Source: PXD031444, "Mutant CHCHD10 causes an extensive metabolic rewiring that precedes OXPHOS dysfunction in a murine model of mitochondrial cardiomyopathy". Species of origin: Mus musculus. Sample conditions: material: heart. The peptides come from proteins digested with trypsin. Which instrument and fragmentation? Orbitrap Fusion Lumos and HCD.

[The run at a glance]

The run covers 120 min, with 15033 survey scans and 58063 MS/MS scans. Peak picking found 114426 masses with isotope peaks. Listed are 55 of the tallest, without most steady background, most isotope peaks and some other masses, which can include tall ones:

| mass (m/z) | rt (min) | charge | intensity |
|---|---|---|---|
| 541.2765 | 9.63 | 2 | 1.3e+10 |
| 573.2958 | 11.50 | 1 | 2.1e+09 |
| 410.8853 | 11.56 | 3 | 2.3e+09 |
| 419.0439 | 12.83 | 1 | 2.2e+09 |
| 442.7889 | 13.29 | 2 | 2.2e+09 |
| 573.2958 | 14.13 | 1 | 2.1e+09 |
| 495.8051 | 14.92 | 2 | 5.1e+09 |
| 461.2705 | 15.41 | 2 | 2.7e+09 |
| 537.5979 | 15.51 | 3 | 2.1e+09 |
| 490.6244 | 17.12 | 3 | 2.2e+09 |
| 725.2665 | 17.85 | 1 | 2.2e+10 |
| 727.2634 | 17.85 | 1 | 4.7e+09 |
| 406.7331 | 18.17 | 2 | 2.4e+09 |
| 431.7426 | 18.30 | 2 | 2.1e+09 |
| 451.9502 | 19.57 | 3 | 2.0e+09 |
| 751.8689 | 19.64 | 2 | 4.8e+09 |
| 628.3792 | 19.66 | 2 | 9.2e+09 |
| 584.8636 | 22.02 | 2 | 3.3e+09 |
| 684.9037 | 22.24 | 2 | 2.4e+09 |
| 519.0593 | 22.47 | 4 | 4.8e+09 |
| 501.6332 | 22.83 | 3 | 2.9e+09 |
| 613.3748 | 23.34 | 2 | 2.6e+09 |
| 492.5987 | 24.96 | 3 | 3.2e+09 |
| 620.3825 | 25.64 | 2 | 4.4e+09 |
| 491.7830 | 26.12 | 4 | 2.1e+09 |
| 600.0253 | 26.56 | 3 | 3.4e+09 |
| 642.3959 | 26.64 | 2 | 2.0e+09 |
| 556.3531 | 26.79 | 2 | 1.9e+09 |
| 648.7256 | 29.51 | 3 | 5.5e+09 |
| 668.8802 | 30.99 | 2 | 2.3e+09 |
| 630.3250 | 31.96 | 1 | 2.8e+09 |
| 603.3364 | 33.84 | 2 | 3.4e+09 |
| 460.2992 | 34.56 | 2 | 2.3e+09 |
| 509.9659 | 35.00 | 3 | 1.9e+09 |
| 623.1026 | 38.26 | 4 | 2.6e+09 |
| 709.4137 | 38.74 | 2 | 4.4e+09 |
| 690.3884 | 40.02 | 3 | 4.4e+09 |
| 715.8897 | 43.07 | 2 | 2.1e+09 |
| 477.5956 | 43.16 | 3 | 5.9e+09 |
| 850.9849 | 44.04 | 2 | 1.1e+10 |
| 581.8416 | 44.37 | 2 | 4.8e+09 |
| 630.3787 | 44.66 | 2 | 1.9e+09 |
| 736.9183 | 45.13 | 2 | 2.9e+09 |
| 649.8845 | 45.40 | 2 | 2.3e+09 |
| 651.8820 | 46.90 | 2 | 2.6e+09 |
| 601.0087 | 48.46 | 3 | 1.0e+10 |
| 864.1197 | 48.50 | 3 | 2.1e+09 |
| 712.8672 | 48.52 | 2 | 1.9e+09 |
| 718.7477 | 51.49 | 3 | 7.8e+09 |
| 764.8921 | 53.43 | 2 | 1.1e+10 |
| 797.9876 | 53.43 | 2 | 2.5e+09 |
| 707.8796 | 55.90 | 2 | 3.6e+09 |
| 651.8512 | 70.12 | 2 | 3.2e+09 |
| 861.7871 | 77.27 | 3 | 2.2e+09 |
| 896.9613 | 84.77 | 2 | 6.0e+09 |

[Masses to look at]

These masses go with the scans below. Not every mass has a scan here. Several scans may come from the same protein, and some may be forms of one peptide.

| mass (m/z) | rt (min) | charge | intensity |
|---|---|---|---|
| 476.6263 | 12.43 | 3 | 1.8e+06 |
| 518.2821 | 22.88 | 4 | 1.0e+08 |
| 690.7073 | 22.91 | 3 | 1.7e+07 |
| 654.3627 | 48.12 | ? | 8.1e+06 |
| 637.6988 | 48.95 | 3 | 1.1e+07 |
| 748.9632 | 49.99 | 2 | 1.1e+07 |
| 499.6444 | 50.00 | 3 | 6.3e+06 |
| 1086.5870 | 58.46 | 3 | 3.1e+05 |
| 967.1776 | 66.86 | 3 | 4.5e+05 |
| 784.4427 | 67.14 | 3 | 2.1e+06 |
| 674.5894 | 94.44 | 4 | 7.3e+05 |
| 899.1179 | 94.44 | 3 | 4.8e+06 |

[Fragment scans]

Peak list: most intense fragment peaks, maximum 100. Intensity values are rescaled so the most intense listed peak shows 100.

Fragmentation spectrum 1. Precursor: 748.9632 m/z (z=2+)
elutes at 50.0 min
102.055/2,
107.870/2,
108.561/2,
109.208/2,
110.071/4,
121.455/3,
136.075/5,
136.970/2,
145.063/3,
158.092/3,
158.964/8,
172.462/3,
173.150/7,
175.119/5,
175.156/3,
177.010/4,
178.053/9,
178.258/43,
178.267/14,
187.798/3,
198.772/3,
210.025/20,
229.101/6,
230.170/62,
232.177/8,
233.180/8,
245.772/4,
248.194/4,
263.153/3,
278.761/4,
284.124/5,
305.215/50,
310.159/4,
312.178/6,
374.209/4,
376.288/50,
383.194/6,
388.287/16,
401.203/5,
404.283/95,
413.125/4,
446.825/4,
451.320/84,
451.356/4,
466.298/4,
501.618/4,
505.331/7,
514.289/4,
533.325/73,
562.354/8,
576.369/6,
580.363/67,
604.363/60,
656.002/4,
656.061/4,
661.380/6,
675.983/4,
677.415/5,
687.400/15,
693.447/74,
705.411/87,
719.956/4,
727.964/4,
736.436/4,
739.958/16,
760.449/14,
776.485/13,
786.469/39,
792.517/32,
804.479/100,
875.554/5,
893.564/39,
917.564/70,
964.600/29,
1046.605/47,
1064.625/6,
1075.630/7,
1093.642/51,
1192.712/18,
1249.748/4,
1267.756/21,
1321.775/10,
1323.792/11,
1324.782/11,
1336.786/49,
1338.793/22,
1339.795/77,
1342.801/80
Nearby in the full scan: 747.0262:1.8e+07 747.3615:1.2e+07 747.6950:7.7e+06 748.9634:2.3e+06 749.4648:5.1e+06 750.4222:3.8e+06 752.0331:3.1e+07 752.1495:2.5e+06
Candidate: (+304.21)-VEATVIEK(+304.21)
Chance of being right: 99%
Labelled peaks: 102.06 is immonium E, 305.22 is tag ion, 376.29 is a1, 401.20 is int. EATV, 404.28 is b1, 451.32 is y1, 505.33 is a2, 533.33 is b2, 562.35 is y2-H2O, 576.37 is a3, 580.36 is y2, 604.36 is b3, 677.42 is a4, 687.40 is b4-H2O, 693.45 is y3, 705.41 is b4, 739.96 is parent-H2O^2, 776.49 is a5, 786.47 is b5-H2O, 792.52 is y4, 804.48 is b5, 875.55 is y5-H2O, 893.56 is y5, 917.56 is b6, 964.60 is y6, 1046.61 is b7, 1075.63 is y7-H2O, 1093.64 is y7

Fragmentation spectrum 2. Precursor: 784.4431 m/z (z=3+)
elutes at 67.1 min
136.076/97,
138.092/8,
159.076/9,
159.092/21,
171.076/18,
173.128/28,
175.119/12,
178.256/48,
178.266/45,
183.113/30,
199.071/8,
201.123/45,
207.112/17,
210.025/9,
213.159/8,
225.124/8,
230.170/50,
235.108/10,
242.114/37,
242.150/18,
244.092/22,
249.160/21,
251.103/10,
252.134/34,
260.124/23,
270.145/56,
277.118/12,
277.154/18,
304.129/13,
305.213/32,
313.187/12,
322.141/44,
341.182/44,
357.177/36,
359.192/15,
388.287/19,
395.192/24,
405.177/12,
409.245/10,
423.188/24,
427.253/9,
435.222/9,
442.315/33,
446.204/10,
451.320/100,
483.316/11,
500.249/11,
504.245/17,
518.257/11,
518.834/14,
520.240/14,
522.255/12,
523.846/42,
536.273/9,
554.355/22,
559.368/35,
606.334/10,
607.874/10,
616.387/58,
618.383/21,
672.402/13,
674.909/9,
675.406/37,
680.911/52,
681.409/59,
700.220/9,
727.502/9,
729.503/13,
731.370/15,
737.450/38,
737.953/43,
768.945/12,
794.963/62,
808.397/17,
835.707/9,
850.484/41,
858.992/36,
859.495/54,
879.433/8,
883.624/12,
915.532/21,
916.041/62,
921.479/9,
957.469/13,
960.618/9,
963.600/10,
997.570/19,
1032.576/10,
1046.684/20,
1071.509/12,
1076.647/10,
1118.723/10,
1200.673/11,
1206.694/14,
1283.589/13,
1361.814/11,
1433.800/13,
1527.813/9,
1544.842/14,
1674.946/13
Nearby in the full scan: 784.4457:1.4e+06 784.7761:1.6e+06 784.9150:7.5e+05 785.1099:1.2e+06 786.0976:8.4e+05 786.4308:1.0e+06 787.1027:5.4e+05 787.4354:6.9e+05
Candidate: VTSAYLQDIENAYK(+304.21)K(+304.21)
Chance of being right: 99%
Labelled peaks: 136.08 is immonium Y, 173.13 is a2, 183.11 is b2-H2O, 201.12 is b2, 242.11 is int. TSA-H2O, 260.12 is int. TSA, 270.15 is b3-H2O, 304.13 is int. SAY-H2O, 305.21 is tag ion, 322.14 is int. SAY, 341.18 is b4-H2O, 357.18 is int. LQD, 359.19 is b4, 423.19 is int. TSAY, 435.22 is int. SAYL, 442.32 is y2^2, 451.32 is y1, 504.25 is b5-H2O, 520.24 is int. YLQD, 522.26 is b5, 523.85 is y3^2, 559.37 is y4^2, 607.87 is y5-NH3^2, 616.39 is y5^2, 680.91 is y6^2, 681.41 is y6^2 isotope, 737.45 is y7^2, 737.95 is y7^2 isotope, 794.96 is y8^2, 850.48 is y9-NH3^2, 858.99 is y9^2, 859.50 is y9^2 isotope, 883.62 is y2, 915.53 is y10^2, 1032.58 is y12^2, 1046.68 is y3

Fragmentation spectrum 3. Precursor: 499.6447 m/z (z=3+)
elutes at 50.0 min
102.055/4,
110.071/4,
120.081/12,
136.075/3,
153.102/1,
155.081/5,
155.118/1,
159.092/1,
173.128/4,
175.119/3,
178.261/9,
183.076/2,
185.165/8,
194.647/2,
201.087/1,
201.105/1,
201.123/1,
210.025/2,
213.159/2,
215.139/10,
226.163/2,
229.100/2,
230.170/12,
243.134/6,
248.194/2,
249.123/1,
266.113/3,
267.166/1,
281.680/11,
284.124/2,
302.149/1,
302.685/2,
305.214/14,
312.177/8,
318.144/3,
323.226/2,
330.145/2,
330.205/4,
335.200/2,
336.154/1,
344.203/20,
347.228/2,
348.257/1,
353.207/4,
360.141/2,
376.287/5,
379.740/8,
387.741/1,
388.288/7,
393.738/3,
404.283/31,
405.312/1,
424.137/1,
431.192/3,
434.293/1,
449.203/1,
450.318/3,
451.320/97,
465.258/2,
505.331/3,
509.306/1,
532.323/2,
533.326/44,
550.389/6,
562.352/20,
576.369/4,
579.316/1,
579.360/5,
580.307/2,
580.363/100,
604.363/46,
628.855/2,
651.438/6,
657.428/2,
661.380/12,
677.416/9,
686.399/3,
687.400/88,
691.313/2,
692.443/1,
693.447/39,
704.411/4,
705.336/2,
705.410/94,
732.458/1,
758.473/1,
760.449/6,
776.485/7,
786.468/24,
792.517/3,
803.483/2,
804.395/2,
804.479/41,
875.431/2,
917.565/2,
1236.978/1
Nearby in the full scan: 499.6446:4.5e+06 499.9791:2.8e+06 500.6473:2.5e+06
The same neutral mass as scan 1, at another charge and at about the same time. The peaks in common include that scan's b3, b4, b5, b6, y1, y2, y3 and y4.
Candidate: (+304.21)-VEATVIEK(+304.21)
Chance of being right: 99%
Labelled peaks: 102.06 is immonium E, 173.13 is int. TV-CO, 183.08 is int. EA-H2O, 185.17 is int. VI-CO, 201.09 is int. EA, 201.12 is int. TV, 213.16 is int. VI, 215.14 is int. IE-CO, 226.16 is y1^2, 243.13 is int. IE, 281.68 is y2-H2O^2, 305.21 is tag ion, 347.23 is y3^2, 376.29 is a1, 404.28 is b1, 434.29 is y1-NH3, 451.32 is y1, 505.33 is a2, 533.33 is b2, 562.35 is y2-H2O, 576.37 is a3, 580.36 is y2, 604.36 is b3, 677.42 is a4, 687.40 is b4-H2O, 693.45 is y3, 705.41 is b4, 776.49 is a5, 786.47 is b5-H2O, 792.52 is y4, 804.48 is b5, 917.57 is b6

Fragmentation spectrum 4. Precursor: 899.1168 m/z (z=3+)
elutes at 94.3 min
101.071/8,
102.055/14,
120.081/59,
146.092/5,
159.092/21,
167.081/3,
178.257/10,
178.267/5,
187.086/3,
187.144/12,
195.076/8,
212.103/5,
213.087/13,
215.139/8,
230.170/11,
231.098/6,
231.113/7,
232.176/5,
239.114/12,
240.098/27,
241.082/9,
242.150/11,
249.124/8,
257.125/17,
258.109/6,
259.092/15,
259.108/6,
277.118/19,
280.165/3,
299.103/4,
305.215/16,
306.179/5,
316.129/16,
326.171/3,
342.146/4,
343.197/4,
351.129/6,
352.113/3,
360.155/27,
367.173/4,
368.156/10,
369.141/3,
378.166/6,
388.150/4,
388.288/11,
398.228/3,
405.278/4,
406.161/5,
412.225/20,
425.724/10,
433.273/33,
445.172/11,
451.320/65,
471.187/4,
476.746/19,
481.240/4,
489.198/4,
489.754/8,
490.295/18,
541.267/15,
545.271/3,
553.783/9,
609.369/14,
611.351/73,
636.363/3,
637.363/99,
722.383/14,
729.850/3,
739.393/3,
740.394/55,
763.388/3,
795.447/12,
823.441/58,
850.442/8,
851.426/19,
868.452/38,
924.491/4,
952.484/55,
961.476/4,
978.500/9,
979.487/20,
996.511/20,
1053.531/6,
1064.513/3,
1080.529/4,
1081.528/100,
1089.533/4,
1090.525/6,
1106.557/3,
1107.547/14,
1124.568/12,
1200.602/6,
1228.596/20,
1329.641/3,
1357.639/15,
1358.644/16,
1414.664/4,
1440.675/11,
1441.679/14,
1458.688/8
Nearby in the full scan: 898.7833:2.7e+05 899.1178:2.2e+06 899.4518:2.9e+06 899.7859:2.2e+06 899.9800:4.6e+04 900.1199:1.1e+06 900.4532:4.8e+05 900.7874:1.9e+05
Candidate: (+304.21)-QGFWEEFETLQQQEC(+57.02)K(+304.21)
Chance of being right: 99%
Labelled peaks: 101.07 is immonium Q, 102.06 is immonium E, 120.08 is immonium F, 159.09 is immonium W, 187.14 is int. TL-CO, 213.09 is int. ET-H2O, 215.14 is int. TL, 231.10 is int. ET, 240.10 is int. QE-H2O, 241.08 is int. EE-H2O, 242.15 is int. LQ, 249.12 is int. EF-CO, 257.13 is int. QQ, 258.11 is int. QE, 259.09 is int. EE, 259.11 is int. EF-H2O, 277.12 is int. EF, 305.22 is tag ion, 306.18 is y2^2, 316.13 is int. WE, 343.20 is int. TLQ, 360.16 is int. FET-H2O, 378.17 is int. FET, 388.15 is int. EEF-H2O, 405.28 is a1, 406.16 is int. EEF, 425.72 is y4-H2O^2, 433.27 is b1, 445.17 is int. WEE, 451.32 is y1, 489.75 is y5-H2O^2, 490.30 is b2, 553.78 is y6-H2O^2, 609.37 is a3, 611.35 is y2, 637.36 is b3, 722.38 is y3-H2O, 740.39 is y3, 795.45 is a4, 823.44 is b4, 850.44 is y4-H2O, 851.43 is y4-NH3, 868.45 is y4, 924.49 is a5, 952.48 is b5, 978.50 is y5-H2O, 979.49 is y5-NH3, 996.51 is y5, 1053.53 is a6, 1081.53 is b6, 1106.56 is y6-H2O, 1107.55 is y6-NH3, 1124.57 is y6, 1200.60 is a7, 1228.60 is b7, 1329.64 is a8, 1357.64 is b8, 1358.64 is b8 isotope, 1440.68 is b9-H2O, 1441.68 is b9-H2O isotope, 1458.69 is b9

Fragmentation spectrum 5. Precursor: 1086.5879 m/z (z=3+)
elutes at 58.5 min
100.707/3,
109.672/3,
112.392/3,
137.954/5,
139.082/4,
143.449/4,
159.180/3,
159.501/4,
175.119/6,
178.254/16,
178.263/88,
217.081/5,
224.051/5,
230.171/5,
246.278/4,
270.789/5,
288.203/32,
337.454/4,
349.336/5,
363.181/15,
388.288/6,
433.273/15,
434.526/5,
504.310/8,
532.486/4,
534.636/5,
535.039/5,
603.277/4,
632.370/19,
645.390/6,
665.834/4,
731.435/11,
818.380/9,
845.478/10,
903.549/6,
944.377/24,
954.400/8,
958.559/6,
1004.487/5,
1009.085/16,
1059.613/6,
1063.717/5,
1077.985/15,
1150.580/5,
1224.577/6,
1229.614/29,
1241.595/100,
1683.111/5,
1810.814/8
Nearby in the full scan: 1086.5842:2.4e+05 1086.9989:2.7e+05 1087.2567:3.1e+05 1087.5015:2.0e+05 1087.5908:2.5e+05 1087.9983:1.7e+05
Candidate: (+304.21)-QAQVNLTVVDK(+304.21)PDPPAGTPC(+57.02)ASDIR
Chance of being right: 90%
Labelled peaks: 175.12 is y1, 288.20 is y2, 433.27 is b1, 504.31 is b2, 632.37 is b3, 645.39 is int. DK(+304.21)P, 731.44 is b4, 818.38 is y7, 845.48 is b5, 958.56 is b6, 1009.09 is b13^2, 1059.61 is b7, 1224.58 is y12-NH3, 1241.60 is y12

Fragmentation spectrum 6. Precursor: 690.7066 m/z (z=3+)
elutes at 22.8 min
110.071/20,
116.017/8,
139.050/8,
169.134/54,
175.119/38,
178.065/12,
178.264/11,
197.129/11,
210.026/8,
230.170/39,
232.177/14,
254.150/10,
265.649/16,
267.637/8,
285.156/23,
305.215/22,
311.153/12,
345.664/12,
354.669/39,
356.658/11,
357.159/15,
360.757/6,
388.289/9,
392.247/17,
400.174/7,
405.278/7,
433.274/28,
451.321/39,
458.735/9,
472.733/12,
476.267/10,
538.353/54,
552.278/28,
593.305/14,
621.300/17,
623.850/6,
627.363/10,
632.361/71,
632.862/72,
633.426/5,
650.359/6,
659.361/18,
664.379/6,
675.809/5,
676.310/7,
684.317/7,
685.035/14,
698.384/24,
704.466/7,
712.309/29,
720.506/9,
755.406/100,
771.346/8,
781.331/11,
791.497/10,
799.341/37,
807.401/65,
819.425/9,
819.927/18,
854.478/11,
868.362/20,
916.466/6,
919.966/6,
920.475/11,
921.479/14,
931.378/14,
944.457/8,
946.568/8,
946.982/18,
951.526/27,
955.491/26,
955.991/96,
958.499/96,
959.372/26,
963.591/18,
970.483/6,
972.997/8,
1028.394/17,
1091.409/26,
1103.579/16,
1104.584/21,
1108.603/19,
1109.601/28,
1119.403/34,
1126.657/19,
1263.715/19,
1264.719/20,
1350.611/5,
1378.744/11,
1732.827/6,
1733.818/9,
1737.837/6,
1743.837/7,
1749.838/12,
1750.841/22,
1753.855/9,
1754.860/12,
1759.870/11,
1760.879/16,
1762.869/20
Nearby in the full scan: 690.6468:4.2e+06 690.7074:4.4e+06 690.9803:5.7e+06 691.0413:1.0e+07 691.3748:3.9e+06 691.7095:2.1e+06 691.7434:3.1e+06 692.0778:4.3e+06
Candidate: (+304.21)-QC(+57.02)VDHYNEIK(+304.21)R
Chance of being right: 99%
Labelled peaks: 110.07 is immonium H, 175.12 is y1, 305.22 is tag ion, 360.76 is y3^2, 405.28 is a1, 433.27 is b1, 472.73 is b5^2, 593.31 is b2, 623.85 is y7-NH3^2, 632.36 is y7^2, 632.86 is y7^2 isotope, 664.38 is a3, 675.81 is b8^2, 676.31 is b8^2 isotope, 685.04 is parent-NH3^3, 720.51 is y3, 807.40 is b4, 819.43 is y10^2, 916.47 is a5, 944.46 is b5, 946.57 is y5-NH3, 963.59 is y5, 1126.66 is y6, 1263.72 is y7, 1264.72 is y7 isotope, 1350.61 is b8, 1378.74 is y8

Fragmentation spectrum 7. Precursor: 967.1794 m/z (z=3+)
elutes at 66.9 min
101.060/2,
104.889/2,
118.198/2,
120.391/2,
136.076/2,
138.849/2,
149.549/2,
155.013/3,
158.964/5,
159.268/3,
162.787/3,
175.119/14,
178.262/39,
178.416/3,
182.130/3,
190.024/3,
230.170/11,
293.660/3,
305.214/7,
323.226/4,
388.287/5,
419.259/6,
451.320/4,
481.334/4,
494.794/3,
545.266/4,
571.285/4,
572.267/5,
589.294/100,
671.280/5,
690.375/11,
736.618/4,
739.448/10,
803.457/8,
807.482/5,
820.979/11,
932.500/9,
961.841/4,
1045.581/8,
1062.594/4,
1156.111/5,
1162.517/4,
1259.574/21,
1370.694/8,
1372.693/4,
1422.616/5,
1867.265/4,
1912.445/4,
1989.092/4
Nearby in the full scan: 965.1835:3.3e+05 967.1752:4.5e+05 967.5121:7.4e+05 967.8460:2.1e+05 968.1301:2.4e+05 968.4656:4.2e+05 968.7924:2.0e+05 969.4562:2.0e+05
Candidate: (+304.21)-NGDVIELK(+304.21)YPLNC(+57.02)ADPTSER
Chance of being right: 99%
Labelled peaks: 136.08 is immonium Y, 175.12 is y1, 305.21 is tag ion, 419.26 is b1, 571.29 is y5-H2O, 572.27 is y5-NH3, 589.29 is y5, 671.28 is int. PLNC(+57.02)AD, 690.38 is b4, 739.45 is b8^2, 803.46 is b5, 820.98 is b9^2, 932.50 is b6, 1045.58 is b7, 1156.11 is b15^2, 1162.52 is y10, 1259.57 is y11

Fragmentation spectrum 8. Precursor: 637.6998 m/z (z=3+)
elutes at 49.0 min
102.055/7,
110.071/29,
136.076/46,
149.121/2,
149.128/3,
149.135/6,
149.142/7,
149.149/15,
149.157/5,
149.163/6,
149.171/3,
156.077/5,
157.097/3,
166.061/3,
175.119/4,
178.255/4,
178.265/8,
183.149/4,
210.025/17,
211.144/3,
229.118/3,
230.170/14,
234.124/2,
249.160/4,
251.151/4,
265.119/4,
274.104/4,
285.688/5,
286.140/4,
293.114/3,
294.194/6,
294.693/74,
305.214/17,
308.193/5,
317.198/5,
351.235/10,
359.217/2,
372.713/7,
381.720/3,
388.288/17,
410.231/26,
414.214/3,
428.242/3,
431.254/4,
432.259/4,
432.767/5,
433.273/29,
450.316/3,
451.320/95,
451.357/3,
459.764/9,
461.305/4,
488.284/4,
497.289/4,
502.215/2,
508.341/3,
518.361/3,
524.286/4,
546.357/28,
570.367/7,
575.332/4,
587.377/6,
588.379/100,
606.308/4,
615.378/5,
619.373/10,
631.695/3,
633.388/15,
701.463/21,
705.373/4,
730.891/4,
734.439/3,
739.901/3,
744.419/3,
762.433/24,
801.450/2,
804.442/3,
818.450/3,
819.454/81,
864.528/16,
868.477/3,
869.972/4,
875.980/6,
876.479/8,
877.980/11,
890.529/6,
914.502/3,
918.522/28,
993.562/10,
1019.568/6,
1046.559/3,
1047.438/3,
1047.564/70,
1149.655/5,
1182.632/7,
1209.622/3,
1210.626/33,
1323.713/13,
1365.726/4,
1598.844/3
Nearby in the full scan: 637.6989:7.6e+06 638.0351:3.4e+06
Candidate: (+304.21)-QISEGVEYIHK(+304.21)
Chance of being right: 99%
Labelled peaks: 102.06 is immonium E, 110.07 is immonium H, 136.08 is immonium Y, 157.10 is int. GV, 229.12 is int. VE, 251.15 is int. IH, 265.12 is int. EY-CO, 274.10 is int. SEG, 286.14 is int. EGV, 293.11 is int. EY, 294.69 is y2^2, 305.21 is tag ion, 351.24 is y3^2, 414.21 is int. YIH, 432.77 is y4^2, 433.27 is b1, 451.32 is y1, 488.28 is y5-H2O^2, 497.29 is y5^2, 518.36 is a2, 546.36 is b2, 570.37 is y2-H2O, 575.33 is y7^2, 588.38 is y2, 615.38 is b3-H2O, 631.70 is parent-H2O^3, 633.39 is b3, 701.46 is y3, 730.89 is b10^2, 734.44 is a4, 744.42 is b4-H2O, 762.43 is b4, 801.45 is b5-H2O, 819.45 is b5, 864.53 is y4, 890.53 is a6, 918.52 is b6, 993.56 is y5, 1019.57 is a7, 1047.56 is b7, 1149.66 is y7, 1182.63 is a8, 1210.63 is b8, 1323.71 is b9, 1365.73 is y9

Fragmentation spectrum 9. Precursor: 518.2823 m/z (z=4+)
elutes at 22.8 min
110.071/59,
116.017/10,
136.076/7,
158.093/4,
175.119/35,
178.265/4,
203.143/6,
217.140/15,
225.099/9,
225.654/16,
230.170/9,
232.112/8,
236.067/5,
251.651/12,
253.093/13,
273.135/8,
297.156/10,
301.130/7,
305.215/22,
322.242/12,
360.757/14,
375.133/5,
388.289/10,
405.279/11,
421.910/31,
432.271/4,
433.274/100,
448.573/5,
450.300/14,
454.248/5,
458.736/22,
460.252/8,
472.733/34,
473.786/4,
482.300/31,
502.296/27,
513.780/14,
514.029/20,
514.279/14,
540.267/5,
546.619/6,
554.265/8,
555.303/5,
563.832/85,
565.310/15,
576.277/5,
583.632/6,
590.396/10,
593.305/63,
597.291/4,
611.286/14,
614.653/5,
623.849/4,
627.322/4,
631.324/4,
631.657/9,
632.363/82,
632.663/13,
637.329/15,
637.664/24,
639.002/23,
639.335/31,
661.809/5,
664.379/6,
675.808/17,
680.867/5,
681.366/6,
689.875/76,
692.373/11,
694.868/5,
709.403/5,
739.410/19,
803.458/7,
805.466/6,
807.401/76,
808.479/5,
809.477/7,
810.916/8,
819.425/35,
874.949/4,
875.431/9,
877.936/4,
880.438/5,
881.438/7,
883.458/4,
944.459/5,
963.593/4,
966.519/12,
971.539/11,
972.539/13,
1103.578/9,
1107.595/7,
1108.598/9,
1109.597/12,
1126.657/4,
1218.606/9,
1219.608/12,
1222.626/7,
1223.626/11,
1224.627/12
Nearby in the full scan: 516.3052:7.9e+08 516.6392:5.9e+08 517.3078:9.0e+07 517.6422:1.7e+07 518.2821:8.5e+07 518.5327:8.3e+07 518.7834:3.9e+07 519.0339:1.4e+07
The same neutral mass as scan 6, at another charge and at about the same time. Shared peaks include scan 6's b5^2, b8^2, y1, y3^2, y5, y6, y7^2 and y10^2.
Candidate: (+304.21)-QC(+57.02)VDHYNEIK(+304.21)R
Chance of being right: 99%
Labelled peaks: 110.07 is immonium H, 136.08 is immonium Y, 158.09 is y1-NH3, 175.12 is y1, 203.14 is y2^3, 225.10 is int. DH-CO, 253.09 is int. DH, 273.14 is int. HY-CO, 301.13 is int. HY, 305.22 is tag ion, 360.76 is y3^2, 375.13 is int. C(+57.02)VD, 405.28 is a1, 421.91 is y7^3, 433.27 is b1, 460.25 is y8^3, 472.73 is b5^2, 473.79 is y5-NH3^2, 482.30 is y5^2, 513.78 is parent-H2O^4, 514.03 is parent-NH3^4, 514.28 is parent-NH3^4 isotope, 546.62 is y10^3, 554.27 is b6^2, 563.83 is y6^2, 565.31 is a2, 576.28 is b2-NH3, 590.40 is y2-NH3, 593.31 is b2, 611.29 is b7^2, 623.85 is y7-NH3^2, 632.36 is y7^2, 664.38 is a3, 675.81 is b8^2, 680.87 is y8-H2O^2, 681.37 is y8-NH3^2, 689.88 is y8^2, 692.37 is b3, 739.41 is y9^2, 807.40 is b4, 810.92 is y10-NH3^2, 819.43 is y10^2, 944.46 is b5, 963.59 is y5, 1126.66 is y6

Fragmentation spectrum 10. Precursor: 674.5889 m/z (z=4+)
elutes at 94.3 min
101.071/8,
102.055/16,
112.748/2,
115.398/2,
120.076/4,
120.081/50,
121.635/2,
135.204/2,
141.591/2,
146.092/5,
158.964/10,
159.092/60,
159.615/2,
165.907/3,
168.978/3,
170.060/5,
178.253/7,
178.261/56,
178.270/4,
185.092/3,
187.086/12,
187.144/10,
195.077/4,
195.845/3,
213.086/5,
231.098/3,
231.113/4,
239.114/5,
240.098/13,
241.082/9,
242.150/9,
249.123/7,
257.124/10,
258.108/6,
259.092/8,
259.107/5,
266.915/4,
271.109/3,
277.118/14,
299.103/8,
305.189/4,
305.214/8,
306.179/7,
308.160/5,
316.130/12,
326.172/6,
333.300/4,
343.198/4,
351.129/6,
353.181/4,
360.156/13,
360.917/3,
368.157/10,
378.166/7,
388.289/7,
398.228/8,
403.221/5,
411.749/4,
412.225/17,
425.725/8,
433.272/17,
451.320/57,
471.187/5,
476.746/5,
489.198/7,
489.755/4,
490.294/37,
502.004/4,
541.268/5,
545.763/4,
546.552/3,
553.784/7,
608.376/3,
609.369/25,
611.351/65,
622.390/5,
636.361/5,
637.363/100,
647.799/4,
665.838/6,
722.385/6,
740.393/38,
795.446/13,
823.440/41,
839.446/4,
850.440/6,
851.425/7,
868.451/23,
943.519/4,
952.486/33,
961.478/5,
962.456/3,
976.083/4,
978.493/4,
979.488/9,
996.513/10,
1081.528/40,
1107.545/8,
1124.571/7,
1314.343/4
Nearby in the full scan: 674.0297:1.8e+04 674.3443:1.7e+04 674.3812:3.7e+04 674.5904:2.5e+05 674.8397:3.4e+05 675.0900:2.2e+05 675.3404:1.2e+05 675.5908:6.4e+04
The same neutral mass as scan 4, at another charge and at about the same time. Recurring here: that scan's b6, y1, y2, y2^2, y3, y4, y5 and y6.
Candidate: (+304.21)-QGFWEEFETLQQQEC(+57.02)K(+304.21)
Chance of being right: 99%
Labelled peaks: 101.07 is immonium Q, 102.06 is immonium E, 120.08 is immonium F, 159.09 is immonium W, 213.09 is int. ET-H2O, 231.10 is int. ET, 240.10 is int. QE-H2O, 241.08 is int. EE-H2O, 242.15 is int. LQ, 249.12 is int. EF-CO, 257.12 is int. QQ, 258.11 is int. QE, 259.09 is int. EE, 259.11 is int. EF-H2O, 277.12 is int. EF, 305.21 is tag ion, 306.18 is y2^2, 316.13 is int. WE, 343.20 is int. TLQ, 360.16 is int. FET-H2O, 378.17 is int. FET, 425.73 is y4-H2O^2, 433.27 is b1, 451.32 is y1, 489.76 is y5-H2O^2, 490.29 is b2, 553.78 is y6-H2O^2, 609.37 is a3, 611.35 is y2, 637.36 is b3, 722.39 is y3-H2O, 740.39 is y3, 795.45 is a4, 823.44 is b4, 850.44 is y4-H2O, 851.43 is y4-NH3, 868.45 is y4, 952.49 is b5, 978.49 is y5-H2O, 979.49 is y5-NH3, 996.51 is y5, 1081.53 is b6, 1107.55 is y6-NH3, 1124.57 is y6

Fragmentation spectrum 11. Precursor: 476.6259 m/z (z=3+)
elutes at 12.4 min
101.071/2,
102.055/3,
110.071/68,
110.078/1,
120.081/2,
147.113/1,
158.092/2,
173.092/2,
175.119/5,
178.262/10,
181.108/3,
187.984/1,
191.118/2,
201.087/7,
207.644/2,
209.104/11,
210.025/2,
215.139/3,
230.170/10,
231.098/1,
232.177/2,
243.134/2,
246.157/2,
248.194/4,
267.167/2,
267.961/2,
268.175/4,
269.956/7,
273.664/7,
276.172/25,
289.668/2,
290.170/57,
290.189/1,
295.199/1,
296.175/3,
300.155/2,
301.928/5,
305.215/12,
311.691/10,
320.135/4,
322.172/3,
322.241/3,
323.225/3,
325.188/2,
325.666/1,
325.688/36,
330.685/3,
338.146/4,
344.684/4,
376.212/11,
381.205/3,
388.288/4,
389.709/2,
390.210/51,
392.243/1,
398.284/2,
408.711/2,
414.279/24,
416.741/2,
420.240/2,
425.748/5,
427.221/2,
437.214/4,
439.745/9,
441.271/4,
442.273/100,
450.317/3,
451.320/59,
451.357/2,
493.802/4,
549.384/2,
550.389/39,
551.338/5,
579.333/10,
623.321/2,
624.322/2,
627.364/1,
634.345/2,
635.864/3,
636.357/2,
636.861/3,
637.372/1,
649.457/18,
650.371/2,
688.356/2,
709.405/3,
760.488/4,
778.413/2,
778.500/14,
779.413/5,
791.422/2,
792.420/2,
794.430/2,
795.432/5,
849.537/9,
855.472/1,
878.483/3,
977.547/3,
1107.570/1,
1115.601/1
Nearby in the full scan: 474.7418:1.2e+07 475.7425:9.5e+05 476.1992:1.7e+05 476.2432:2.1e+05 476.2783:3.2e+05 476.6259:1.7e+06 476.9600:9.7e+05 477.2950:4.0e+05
Candidate: (+304.21)-HHAEVVK(+304.21)
Chance of being right: 99%
Labelled peaks: 102.06 is immonium E, 110.07 is immonium H, 173.09 is int. AE-CO, 181.11 is int. HA-CO, 201.09 is int. AE, 209.10 is int. HA, 290.17 is b2^2, 300.16 is int. AEV, 305.22 is tag ion, 320.14 is int. HAE-H2O, 325.69 is b3^2, 338.15 is int. HAE, 381.21 is b4-H2O^2, 390.21 is b4^2, 414.28 is a1, 437.21 is int. HAEV, 439.75 is b5^2, 442.27 is b1, 451.32 is y1, 493.80 is y6^2, 550.39 is y2, 551.34 is a2, 579.33 is b2, 649.46 is y3, 650.37 is b3, 760.49 is y4-H2O, 778.50 is y4, 779.41 is b4, 849.54 is y5, 878.48 is b5, 977.55 is b6

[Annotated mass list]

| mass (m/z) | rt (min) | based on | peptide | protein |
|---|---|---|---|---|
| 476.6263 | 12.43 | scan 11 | (+304.21)-HHAEVVK(+304.21) | Mrpl21 |
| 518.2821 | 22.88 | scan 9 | (+304.21)-QC(+57.02)VDHYNEIK(+304.21)R | Ndufa10 |
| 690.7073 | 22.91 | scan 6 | (+304.21)-QC(+57.02)VDHYNEIK(+304.21)R | Ndufa10 |
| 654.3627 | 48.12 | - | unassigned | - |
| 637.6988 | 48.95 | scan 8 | (+304.21)-QISEGVEYIHK(+304.21) | Mylk |
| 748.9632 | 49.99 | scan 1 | (+304.21)-VEATVIEK(+304.21) | Mrpl21 |
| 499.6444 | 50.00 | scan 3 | (+304.21)-VEATVIEK(+304.21) | Mrpl21 |
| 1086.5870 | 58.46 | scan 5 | (+304.21)-QAQVNLTVVDK(+304.21)PDPPAGTPC(+57.02)ASDIR | Mylk |
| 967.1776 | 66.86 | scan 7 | (+304.21)-NGDVIELK(+304.21)YPLNC(+57.02)ADPTSER | Ptpn11 |
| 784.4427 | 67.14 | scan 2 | VTSAYLQDIENAYK(+304.21)K(+304.21) | Ndufa10 |
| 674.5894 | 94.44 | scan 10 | (+304.21)-QGFWEEFETLQQQEC(+57.02)K(+304.21) | Ptpn11 |
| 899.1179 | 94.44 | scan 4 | (+304.21)-QGFWEEFETLQQQEC(+57.02)K(+304.21) | Ptpn11 |

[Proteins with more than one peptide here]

- Scans 1, 3 and 11: 2 peptides of Large ribosomal subunit protein bL21m (Mrpl21, Q9D1N9). These scans cover residues 79-85 and 160-167 of its 209 residues.
- Scans 2, 6 and 9: 2 peptides of NADH dehydrogenase [ubiquinone] 1 alpha subcomplex subunit 10, mitochondrial (Ndufa10, Q99LC3). These scans cover residues 182-192 and 229-243 of its 355 residues.
- Scans 4, 7 and 10: 2 peptides of Tyrosine-protein phosphatase non-receptor type 11 (Ptpn11, P35235). These scans cover residues 92-111 and 245-260 of its 593 residues.
- Scans 5 and 8: 2 peptides of Myosin light chain kinase, smooth muscle (Mylk, Q6PDN3). These scans cover residues 1342-1366 and 1590-1600 of its 1941 residues.